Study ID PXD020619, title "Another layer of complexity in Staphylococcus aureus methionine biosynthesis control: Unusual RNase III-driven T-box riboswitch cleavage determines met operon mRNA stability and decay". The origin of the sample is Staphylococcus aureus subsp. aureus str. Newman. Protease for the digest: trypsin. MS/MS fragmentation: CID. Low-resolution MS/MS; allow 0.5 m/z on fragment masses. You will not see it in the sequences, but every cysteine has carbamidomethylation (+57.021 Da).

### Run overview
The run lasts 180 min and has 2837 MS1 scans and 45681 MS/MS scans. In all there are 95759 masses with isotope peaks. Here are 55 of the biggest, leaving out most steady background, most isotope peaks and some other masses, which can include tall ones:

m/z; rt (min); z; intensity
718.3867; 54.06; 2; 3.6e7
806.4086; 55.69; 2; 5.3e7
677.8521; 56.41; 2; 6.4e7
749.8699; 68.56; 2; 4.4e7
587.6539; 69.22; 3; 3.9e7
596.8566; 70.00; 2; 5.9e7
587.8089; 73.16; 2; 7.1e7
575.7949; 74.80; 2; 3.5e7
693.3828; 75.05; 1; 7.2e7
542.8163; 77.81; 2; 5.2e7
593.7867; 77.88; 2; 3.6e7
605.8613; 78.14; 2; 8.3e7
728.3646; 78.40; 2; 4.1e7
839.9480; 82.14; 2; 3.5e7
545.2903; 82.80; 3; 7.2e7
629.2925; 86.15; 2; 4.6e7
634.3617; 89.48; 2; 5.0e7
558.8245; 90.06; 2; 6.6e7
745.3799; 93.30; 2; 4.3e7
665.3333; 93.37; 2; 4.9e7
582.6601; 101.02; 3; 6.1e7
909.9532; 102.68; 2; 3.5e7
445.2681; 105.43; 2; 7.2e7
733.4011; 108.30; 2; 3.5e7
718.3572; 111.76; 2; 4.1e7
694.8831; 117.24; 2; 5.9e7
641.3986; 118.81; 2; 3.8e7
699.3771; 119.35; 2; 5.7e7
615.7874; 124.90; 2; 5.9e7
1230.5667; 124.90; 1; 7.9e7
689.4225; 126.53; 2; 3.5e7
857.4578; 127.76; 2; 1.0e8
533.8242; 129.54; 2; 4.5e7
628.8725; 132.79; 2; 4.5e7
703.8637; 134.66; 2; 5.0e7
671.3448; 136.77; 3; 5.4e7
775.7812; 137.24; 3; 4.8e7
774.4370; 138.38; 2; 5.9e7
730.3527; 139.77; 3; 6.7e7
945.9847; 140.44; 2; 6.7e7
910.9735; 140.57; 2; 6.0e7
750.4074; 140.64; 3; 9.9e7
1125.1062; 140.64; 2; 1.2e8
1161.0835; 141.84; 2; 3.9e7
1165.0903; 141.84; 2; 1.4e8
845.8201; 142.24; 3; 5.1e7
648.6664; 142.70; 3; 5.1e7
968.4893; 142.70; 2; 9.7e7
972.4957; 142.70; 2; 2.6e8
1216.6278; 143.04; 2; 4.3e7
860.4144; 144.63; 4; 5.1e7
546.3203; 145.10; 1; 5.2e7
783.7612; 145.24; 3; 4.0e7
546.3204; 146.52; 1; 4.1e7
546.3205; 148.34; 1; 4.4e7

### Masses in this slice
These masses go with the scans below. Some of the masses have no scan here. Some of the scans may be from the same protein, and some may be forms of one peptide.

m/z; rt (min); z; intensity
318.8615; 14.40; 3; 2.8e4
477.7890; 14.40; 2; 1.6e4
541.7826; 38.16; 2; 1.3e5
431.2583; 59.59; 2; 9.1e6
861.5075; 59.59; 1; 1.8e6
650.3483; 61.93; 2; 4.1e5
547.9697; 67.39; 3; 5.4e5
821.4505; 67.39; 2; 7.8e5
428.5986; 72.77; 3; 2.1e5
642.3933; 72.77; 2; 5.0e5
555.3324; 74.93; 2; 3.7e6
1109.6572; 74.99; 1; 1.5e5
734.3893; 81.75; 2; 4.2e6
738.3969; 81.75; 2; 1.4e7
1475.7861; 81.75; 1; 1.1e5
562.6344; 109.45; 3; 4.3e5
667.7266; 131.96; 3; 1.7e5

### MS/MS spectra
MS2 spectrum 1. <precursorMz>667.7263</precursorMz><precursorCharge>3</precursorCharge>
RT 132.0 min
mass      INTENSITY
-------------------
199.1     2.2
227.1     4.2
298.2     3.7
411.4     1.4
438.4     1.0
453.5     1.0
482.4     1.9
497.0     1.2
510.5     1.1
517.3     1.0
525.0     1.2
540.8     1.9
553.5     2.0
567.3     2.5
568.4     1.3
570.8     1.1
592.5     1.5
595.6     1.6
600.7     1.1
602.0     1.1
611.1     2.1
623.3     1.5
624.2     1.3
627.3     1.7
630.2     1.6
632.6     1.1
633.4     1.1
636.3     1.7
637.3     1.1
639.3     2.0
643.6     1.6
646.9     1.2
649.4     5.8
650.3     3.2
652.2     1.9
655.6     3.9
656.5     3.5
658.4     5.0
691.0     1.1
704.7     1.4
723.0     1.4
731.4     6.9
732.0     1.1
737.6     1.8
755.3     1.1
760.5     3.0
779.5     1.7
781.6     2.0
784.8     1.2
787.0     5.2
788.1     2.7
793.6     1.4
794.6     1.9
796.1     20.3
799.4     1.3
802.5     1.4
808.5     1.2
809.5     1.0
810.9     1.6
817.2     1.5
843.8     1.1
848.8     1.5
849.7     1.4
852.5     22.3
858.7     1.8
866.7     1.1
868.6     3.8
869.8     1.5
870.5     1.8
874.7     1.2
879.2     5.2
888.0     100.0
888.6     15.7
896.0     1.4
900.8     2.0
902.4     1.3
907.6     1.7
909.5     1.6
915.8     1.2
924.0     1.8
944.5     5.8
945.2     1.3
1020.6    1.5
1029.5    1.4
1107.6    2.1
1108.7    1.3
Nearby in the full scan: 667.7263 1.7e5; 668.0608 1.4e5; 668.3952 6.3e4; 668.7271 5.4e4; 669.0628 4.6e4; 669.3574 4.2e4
Peak labels:
ion	m/z
y6	781.6
y7 +S	868.6
y13 2+	731.4
y14 2+ +E	796.1
y15 2+ +L	852.5
y16 2+ +A	888.0
y17 2+ +L	944.5
b2 +LL	227.1
b3 +A	298.2
b11 2+	567.3
b12 2+ +S	611.1
b14 2+ +WL	760.5
y14-H2O 2+	787.0
y16-H2O 2+	879.2
a2	199.1
y7 M+1	869.8
Match: LLALESQHAGLSWLTILK(+8)
Match probability: 0.99
Source protein: DNA-3-methyladenine glycosidase (NWMN_1559, A0A0H3K8Z2)

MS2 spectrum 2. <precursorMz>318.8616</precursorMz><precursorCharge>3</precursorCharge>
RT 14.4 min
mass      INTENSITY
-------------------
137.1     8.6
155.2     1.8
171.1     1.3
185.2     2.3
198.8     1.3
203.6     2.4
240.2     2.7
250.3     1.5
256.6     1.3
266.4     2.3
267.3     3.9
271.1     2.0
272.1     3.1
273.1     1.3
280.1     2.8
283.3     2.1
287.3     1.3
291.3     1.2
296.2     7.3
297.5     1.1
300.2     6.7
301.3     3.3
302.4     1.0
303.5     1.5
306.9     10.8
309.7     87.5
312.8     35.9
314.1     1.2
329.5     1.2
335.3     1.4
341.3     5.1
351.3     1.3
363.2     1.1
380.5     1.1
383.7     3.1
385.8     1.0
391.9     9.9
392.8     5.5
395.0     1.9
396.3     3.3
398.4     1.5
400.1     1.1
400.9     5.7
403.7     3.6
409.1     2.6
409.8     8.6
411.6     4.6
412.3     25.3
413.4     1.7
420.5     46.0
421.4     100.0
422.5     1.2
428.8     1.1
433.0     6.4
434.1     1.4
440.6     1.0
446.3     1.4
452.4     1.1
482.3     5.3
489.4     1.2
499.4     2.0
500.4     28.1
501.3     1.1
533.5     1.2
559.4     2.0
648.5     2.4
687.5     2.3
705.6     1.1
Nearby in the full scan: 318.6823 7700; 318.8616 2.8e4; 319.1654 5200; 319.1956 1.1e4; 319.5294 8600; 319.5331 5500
Peak labels:
ion	m/z
y2 +QK(+8)	283.3
y3 +I	396.3
y4 2+ +H	267.3
y5 +D	648.5
y7 2+ +GK(+8)	421.4
b3 +IGK(+8)	306.9
b5 +DH	559.4
b5 2+	280.1
b7 2+ +IQ	400.9
y1-H2O	137.1
y7-H2O 2+	412.3
b7-H2O 2+	391.9
precursor-H2O 3+	312.8
Match: IGK(+8)DHIQK(+8)
Match probability: 0.99
Source protein: Uncharacterized protein (NWMN_0948, A0A0H3KFN5)

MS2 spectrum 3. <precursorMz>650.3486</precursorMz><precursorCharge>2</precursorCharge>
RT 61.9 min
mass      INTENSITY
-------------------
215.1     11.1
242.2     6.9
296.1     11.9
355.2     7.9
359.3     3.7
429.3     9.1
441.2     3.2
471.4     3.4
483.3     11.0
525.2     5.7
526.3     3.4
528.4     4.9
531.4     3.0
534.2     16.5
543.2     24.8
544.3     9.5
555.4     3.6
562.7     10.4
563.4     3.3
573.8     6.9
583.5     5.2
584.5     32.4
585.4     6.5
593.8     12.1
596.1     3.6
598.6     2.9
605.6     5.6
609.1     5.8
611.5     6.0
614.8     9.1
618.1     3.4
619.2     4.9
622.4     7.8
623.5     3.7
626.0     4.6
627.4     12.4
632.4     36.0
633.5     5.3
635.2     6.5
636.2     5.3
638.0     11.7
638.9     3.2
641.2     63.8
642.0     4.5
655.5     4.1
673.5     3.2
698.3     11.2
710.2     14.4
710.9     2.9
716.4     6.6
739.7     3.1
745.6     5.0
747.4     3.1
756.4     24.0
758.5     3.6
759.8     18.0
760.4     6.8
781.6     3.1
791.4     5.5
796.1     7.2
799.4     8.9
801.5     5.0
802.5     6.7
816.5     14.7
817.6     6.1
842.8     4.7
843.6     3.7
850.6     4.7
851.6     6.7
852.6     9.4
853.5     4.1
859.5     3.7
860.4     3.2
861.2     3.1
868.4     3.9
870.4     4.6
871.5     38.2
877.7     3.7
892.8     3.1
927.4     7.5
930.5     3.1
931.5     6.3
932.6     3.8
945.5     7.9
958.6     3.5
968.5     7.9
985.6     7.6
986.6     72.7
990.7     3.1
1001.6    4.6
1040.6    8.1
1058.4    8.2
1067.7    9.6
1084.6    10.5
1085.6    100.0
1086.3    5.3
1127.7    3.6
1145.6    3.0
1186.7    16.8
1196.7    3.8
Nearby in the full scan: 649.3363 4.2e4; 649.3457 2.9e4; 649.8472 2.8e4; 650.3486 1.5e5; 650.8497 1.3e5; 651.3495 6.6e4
Peak labels:
ion	m/z
y2 +SK(+8)	242.2
y3 +L	355.2
y4 +Q	483.3
y5 +T	584.5
y7 +TA	756.4
y8 +D	871.5
y9 +D	986.6
y10 +V	1085.6
y10 2+	543.2
y11 +T	1186.7
y11 2+	593.8
b2 +IT	215.1
b4 +VD	429.3
b5 +D	544.3
b7 +TA	716.4
b9 +TQ	945.5
b11 +LS	1145.6
y9-H2O	968.5
y10-H2O	1067.7
b6-H2O	627.4
b7-H2O	698.3
b8-H2O	799.4
b9-H2O	927.4
b10-H2O	1040.6
b11-H2O	1127.7
precursor-H2O 2+	641.2
y5 M+1	585.4
Match: ITVDDTATQLSK(+8)
Match probability: 0.99
Source protein: DNA-3-methyladenine glycosidase (NWMN_1559, A0A0H3K8Z2)

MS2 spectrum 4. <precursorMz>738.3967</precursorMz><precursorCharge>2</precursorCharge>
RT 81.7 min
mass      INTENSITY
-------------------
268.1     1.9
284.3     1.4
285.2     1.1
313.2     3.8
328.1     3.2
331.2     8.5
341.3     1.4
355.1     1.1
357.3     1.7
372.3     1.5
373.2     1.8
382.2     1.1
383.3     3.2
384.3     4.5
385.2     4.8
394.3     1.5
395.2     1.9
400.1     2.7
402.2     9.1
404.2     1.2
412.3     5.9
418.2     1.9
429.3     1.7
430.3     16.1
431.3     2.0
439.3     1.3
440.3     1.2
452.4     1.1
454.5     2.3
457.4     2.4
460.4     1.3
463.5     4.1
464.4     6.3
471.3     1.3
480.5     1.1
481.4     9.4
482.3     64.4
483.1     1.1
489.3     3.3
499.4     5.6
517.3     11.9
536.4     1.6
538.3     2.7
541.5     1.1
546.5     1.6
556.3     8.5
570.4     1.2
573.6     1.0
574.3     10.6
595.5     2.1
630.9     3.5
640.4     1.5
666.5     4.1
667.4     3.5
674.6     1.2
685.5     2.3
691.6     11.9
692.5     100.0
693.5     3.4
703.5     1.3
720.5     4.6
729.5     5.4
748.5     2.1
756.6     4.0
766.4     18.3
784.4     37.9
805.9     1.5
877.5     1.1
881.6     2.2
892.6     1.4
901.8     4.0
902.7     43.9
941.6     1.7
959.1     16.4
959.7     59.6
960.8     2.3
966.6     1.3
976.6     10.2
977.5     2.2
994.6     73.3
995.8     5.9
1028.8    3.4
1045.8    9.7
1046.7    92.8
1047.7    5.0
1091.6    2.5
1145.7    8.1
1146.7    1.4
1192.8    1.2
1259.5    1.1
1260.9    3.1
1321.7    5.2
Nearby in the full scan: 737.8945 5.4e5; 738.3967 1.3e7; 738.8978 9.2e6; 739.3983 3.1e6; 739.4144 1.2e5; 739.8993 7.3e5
Peak labels:
ion	m/z
y3 +TEK(+8)	385.2
y4 +P	482.3
y5 +L	595.5
y6 +P	692.5
y8 +PI	902.7
y9 +G	959.7
y10 +S	1046.7
y11 +V	1145.7
y12 +D	1260.9
y12 2+	630.9
y13 2+ +A	666.5
b4	331.2
b5 +V	430.3
b6 +S	517.3
b7 +G	574.3
b9 +PI	784.4
b10 +P	881.6
b11 +L	994.6
b12 +P	1091.6
b14 +TE	1321.7
y4-H2O	464.4
y10-H2O	1028.8
b4-H2O	313.2
b5-H2O	412.3
b6-H2O	499.4
b7-H2O	556.3
b9-H2O	766.4
b11-H2O	976.6
a5	402.2
a6	489.3
a9	756.6
precursor-H2O 2+	729.5
b5 M+1	431.3
y6 M+1	693.5
y9 M+1	960.8
b11-H2O M+1	977.5
b11 M+1	995.8
y10 M+1	1047.7
y11 M+1	1146.7
Match: SGADVSGPIPLPTEK(+8)
Match probability: 0.99
Source protein: Small ribosomal subunit protein uS10 (rpsJ, A6QJ93)

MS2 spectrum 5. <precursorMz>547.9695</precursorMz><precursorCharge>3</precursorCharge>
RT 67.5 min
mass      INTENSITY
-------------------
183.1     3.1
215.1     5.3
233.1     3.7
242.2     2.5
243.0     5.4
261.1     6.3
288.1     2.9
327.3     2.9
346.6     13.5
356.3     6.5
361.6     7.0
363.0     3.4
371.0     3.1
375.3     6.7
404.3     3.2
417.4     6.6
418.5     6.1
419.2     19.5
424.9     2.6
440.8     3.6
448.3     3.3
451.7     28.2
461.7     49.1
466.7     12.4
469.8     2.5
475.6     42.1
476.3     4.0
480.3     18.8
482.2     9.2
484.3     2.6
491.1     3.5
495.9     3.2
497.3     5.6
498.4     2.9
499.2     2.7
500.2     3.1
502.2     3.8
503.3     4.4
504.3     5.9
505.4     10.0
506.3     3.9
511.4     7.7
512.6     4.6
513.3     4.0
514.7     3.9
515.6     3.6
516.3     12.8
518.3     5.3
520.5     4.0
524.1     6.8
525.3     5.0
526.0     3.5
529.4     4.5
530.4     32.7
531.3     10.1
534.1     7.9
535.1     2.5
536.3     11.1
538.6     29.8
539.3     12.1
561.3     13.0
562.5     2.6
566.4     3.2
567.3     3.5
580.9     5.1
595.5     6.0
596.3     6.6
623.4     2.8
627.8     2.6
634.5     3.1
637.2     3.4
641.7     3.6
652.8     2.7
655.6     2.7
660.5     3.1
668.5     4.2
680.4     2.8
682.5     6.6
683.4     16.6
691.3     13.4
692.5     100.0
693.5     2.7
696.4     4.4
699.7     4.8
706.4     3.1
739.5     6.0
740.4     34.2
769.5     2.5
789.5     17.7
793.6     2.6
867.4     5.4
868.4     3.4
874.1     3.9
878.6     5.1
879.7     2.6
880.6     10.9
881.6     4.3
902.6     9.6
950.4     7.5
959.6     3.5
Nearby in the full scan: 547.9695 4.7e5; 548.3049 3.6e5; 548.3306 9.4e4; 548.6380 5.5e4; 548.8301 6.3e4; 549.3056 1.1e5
Relative to scan 4, this peptide measures about 166.11 Da heavier. Recurring here: that scan's y4, y5, y6, y8 and y9. Shifted by that mass: that scan's b4 to 497.3 (b5 here), b5 to 596.3 (b6 here), b6 to 683.4 (b7 here), b7 to 740.4 (b8 here), b9 to 950.4 (b10 here).
Peak labels:
ion	m/z
y4	482.2
y5 +L	595.5
y6 +P	692.5
y8 +PI	902.6
y8 2+	451.7
y9 +G	959.6
b5	497.3
b6 +V	596.3
b7 +S	683.4
b8 +G	740.4
b9 2+ +P	419.2
b10 +I	950.4
b10 2+	475.6
b10-H2O 2+	466.7
b5-NH3 or y9 2+	480.3
y6 M+1	693.5
Match: R(+10)SGADVSGPIPLPTEK(+8)
Match probability: 0.99
Source protein: Small ribosomal subunit protein uS10 (rpsJ, A6QJ93)

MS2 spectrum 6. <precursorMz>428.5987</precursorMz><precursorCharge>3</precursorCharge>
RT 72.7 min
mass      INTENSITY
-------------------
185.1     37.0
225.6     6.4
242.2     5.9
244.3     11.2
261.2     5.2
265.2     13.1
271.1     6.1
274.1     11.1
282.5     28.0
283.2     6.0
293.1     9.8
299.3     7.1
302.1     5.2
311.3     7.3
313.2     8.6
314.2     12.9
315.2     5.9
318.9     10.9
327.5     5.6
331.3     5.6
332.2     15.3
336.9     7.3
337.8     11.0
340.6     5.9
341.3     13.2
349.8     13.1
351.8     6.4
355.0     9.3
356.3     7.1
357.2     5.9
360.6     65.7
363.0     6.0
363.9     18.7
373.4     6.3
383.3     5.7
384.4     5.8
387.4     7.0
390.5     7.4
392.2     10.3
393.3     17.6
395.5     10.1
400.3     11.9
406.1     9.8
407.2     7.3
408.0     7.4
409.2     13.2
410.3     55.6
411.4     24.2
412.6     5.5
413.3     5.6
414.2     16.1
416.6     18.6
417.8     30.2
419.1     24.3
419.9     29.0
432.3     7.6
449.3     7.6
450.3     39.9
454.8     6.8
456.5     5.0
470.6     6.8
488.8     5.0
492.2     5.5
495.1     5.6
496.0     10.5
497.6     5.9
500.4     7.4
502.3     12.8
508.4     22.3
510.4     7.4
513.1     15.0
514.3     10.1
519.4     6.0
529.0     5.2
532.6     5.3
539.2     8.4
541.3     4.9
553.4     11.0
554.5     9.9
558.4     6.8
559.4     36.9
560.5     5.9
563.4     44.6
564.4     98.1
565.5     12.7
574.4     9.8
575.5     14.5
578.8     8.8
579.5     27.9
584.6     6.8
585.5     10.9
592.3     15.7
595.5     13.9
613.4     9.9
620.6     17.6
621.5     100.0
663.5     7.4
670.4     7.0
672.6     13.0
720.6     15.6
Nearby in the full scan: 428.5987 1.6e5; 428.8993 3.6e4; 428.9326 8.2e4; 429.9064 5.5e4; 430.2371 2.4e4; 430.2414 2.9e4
Peak labels:
ion	m/z
y4	450.3
y5 +N	564.4
y6 +V	663.5
y6 2+	332.2
y10 2+	559.4
b3 +R(+10)LI	393.3
b4 +D	508.4
b5 +I	621.5
b6 +V	720.6
b6 2+	360.6
b7 2+ +N	417.8
y4-H2O	432.3
Match: R(+10)LIDIVNPTPK(+8)
Match probability: 0.98
Source protein: Small ribosomal subunit protein uS10 (rpsJ, A6QJ93)

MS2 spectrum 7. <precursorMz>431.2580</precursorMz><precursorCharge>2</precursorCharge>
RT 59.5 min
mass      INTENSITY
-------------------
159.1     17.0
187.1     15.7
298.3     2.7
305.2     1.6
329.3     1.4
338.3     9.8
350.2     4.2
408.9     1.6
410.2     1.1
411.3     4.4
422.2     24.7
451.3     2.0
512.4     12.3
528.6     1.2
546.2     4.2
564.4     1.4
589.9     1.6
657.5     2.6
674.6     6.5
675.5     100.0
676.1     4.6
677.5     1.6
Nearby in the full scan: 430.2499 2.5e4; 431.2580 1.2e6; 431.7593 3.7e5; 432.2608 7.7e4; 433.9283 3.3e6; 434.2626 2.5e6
Peak labels:
ion	m/z
y2 +IR(+10)	298.3
y3 +I	411.3
y4 +T	512.4
y5 +Y	675.5
y5 2+	338.3
b2 +SV	187.1
b3 +Y	350.2
b4 +T	451.3
b5 +I	564.4
b6 +I	677.5
y5-H2O	657.5
b5-H2O	546.2
a2	159.1
precursor-H2O 2+	422.2
Match: SVYTIIR(+10)
Match probability: 0.99
Source protein: Small ribosomal subunit protein uS10 (rpsJ, A6QJ93)

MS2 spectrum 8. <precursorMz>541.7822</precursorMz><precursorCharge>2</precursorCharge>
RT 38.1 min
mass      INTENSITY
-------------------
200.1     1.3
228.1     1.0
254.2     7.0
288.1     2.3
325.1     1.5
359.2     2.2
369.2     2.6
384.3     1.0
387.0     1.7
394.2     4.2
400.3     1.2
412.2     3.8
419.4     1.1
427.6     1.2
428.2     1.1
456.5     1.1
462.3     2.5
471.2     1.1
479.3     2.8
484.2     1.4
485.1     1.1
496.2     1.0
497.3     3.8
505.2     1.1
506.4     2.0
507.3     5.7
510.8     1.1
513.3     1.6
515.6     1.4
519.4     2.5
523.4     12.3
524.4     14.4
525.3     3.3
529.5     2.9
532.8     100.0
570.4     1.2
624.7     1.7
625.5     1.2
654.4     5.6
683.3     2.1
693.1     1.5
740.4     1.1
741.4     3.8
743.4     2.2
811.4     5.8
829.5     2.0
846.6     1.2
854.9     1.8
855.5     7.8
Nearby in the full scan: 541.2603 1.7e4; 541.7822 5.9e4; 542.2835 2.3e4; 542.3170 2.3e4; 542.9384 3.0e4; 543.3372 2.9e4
Peak labels:
ion	m/z
y2 +VK(+8)	254.2
y3 +D	369.2
y6 +LGD	654.4
y7 +S	741.4
y8 +N	855.5
y5-H2O	523.4
b4-NH3	412.2
b5-H2O	524.4
b8-H2O	811.4
precursor-H2O 2+	532.8
Match: QVNSLGDDVK(+8)
Match probability: 0.99
Source protein: Uncharacterized protein (NWMN_0948, A0A0H3KFN5)

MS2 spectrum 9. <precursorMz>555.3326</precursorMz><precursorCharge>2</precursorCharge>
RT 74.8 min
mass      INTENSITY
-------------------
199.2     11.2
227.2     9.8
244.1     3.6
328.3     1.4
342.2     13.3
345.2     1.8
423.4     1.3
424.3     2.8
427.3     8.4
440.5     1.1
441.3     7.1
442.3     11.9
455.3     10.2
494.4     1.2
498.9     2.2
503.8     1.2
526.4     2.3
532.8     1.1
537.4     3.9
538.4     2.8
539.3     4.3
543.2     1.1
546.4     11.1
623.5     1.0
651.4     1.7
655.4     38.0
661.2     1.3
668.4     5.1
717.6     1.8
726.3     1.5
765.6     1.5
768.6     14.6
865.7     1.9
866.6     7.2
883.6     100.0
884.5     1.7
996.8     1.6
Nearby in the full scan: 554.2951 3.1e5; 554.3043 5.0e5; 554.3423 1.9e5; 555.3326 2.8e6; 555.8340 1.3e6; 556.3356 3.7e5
Peak labels:
ion	m/z
y2 +PK	244.1
y4 +PT	442.3
y6 +VN	655.4
y7 +I	768.6
y8 +D	883.6
y9 2+ +I	498.9
b2 +LI	227.2
b3 +D	342.2
b4 +I	455.3
b6 +VN	668.4
y4-H2O	424.3
y5-NH3	539.3
b5-NH3	537.4
a2	199.2
a4	427.3
a5	526.4
precursor-H2O 2+	546.4
y8 M+1	884.5
Match: LIDIVNPTPK
Match probability: 0.99
Source protein: Small ribosomal subunit protein uS10 (rpsJ, A6QJ93)

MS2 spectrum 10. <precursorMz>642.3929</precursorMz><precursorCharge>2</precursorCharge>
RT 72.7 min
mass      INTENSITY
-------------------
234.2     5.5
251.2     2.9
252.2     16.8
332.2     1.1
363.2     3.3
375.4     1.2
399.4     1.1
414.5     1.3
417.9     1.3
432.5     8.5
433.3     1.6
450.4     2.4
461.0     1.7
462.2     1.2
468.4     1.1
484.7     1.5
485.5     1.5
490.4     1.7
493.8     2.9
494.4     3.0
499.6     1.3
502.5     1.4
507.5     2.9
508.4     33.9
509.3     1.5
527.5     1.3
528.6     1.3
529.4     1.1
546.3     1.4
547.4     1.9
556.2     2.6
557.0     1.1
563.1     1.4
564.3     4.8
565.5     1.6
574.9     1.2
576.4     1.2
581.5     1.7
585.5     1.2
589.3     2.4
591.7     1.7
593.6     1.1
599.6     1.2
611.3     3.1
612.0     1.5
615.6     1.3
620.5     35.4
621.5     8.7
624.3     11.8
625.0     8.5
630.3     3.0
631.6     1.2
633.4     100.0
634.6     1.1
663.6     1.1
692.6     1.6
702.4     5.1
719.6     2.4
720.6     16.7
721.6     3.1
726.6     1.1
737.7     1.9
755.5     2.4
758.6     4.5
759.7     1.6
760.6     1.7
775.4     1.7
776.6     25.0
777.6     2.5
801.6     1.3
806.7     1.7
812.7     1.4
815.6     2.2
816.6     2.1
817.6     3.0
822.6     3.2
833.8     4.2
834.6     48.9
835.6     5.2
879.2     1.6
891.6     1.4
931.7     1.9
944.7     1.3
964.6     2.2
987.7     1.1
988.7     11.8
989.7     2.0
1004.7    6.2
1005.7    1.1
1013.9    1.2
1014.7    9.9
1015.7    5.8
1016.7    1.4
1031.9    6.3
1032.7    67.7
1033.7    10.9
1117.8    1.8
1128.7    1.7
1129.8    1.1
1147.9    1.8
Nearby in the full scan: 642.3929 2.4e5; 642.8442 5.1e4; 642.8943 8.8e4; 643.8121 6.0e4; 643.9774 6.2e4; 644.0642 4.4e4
Same neutral mass as scan 6, in a different charge state and at about the same time. The peaks in common include scan 6's b4, b5, b6, y4 and y5.
Peak labels:
ion	m/z
y4	450.4
y5 +N	564.3
y7 +IV	776.6
b4	508.4
b5 +I	621.5
b6 +V	720.6
b7 +N	834.6
b9 +PT	1032.7
y2-H2O	234.2
y4-H2O	432.5
y7-H2O	758.6
b7-NH3	817.6
b9-H2O	1014.7
y2 or a2	252.2
precursor-H2O 2+	633.4
b4 M+1	509.3
b6 M+1	721.6
y7-H2O M+1	759.7
y7 M+1	777.6
b7 M+1	835.6
b9 M+1	1033.7
Match: R(+10)LIDIVNPTPK(+8)
Match probability: 0.99
Source protein: Small ribosomal subunit protein uS10 (rpsJ, A6QJ93)

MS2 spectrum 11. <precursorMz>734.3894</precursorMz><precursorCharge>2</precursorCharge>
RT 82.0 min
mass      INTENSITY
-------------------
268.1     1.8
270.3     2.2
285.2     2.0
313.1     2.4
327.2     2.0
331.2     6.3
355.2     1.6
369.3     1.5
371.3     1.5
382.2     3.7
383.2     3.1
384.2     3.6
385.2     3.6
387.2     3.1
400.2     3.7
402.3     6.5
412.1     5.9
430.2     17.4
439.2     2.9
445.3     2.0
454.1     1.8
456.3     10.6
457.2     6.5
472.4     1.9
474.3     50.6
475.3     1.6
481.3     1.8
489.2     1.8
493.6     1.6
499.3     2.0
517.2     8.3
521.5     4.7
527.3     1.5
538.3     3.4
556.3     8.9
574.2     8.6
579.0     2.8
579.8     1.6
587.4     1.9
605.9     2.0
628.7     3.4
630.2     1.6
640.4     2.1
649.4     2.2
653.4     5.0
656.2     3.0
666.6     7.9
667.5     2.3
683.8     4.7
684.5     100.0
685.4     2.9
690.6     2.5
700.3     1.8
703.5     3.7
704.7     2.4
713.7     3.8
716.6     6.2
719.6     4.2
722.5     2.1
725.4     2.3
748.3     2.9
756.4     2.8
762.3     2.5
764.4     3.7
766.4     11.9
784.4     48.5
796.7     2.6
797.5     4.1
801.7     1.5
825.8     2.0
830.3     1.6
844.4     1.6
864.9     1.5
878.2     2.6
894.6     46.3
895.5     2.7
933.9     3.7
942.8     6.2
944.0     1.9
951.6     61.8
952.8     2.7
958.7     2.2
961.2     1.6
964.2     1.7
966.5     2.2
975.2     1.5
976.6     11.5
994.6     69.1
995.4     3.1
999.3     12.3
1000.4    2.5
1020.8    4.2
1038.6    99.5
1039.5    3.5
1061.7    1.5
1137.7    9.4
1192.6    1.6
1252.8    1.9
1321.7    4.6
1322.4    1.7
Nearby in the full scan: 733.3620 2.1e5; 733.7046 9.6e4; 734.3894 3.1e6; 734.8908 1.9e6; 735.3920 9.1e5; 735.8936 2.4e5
Relative to scan 4, the neutral mass is about 8.01 Da lighter. Recurring here: that scan's b4, b5, b6, b7, b9, b11 and b14. Moved by the same mass: scan 4's y4 to 474.3, y5 to 587.4, y6 to 684.5, y8 to 894.6, y9 to 951.6.
Peak labels:
ion	m/z
y4	474.3
y5 +L	587.4
y6 +P	684.5
y7 +I	797.5
y8 +P	894.6
y9 +G	951.6
y10 +S	1038.6
y11 +V	1137.7
b4	331.2
b5 +V	430.2
b6 +S	517.2
b7 +G	574.2
b9 +PI	784.4
b11 +PL	994.6
b13 +PT	1192.6
b14 +E	1321.7
y4-H2O	456.3
b4-H2O	313.1
b5-H2O	412.1
b6-H2O	499.3
b7-H2O	556.3
b8-H2O	653.4
b9-H2O	766.4
b11-H2O	976.6
a5	402.3
a9	756.4
a11	966.5
precursor-H2O 2+	725.4
y4 M+1	475.3
y6 M+1	685.4
y8 M+1	895.5
b11 M+1	995.4
y10 M+1	1039.5
Match: SGADVSGPIPLPTEK
Match probability: 0.99
Source protein: Small ribosomal subunit protein uS10 (rpsJ, A6QJ93)

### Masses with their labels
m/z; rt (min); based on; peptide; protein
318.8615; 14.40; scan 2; IGK(+8)DHIQK(+8); Uncharacterized protein (A0A0H3KFN5)
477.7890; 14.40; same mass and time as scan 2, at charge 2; IGK(+8)DHIQK(+8); Uncharacterized protein (A0A0H3KFN5)
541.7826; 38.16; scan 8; QVNSLGDDVK(+8); Uncharacterized protein (A0A0H3KFN5)
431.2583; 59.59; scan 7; SVYTIIR(+10); rpsJ
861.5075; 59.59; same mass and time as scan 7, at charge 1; SVYTIIR(+10); rpsJ
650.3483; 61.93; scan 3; ITVDDTATQLSK(+8); DNA-3-methyladenine glycosidase (A0A0H3K8Z2)
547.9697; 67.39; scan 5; R(+10)SGADVSGPIPLPTEK(+8); rpsJ
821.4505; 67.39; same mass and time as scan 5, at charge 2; R(+10)SGADVSGPIPLPTEK(+8); rpsJ
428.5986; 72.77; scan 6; R(+10)LIDIVNPTPK(+8); rpsJ
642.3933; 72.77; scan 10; R(+10)LIDIVNPTPK(+8); rpsJ
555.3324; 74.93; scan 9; LIDIVNPTPK; rpsJ
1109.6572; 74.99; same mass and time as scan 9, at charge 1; LIDIVNPTPK; rpsJ
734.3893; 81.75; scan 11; SGADVSGPIPLPTEK; rpsJ
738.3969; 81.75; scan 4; SGADVSGPIPLPTEK(+8); rpsJ
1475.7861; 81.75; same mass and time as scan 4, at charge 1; SGADVSGPIPLPTEK(+8); rpsJ
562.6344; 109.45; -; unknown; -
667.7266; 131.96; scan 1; LLALESQHAGLSWLTILK(+8); DNA-3-methyladenine glycosidase (A0A0H3K8Z2)

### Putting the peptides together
- Scans 1 and 3: 2 peptides of DNA-3-methyladenine glycosidase (NWMN_1559, A0A0H3K8Z2). These scans cover residues 34-51 and 136-147 of its 186 residues.
- Scans 2 and 8: 2 peptides of Uncharacterized protein (NWMN_0948, A0A0H3KFN5). These scans cover residues 93-102 and 164-171 of its 180 residues.
- Scans 4, 5, 6, 7, 9, 10 and 11: 5 peptides of Small ribosomal subunit protein uS10 (rpsJ, A6QJ93). These scans cover residues 31-53 and 72-82 of its 102 residues.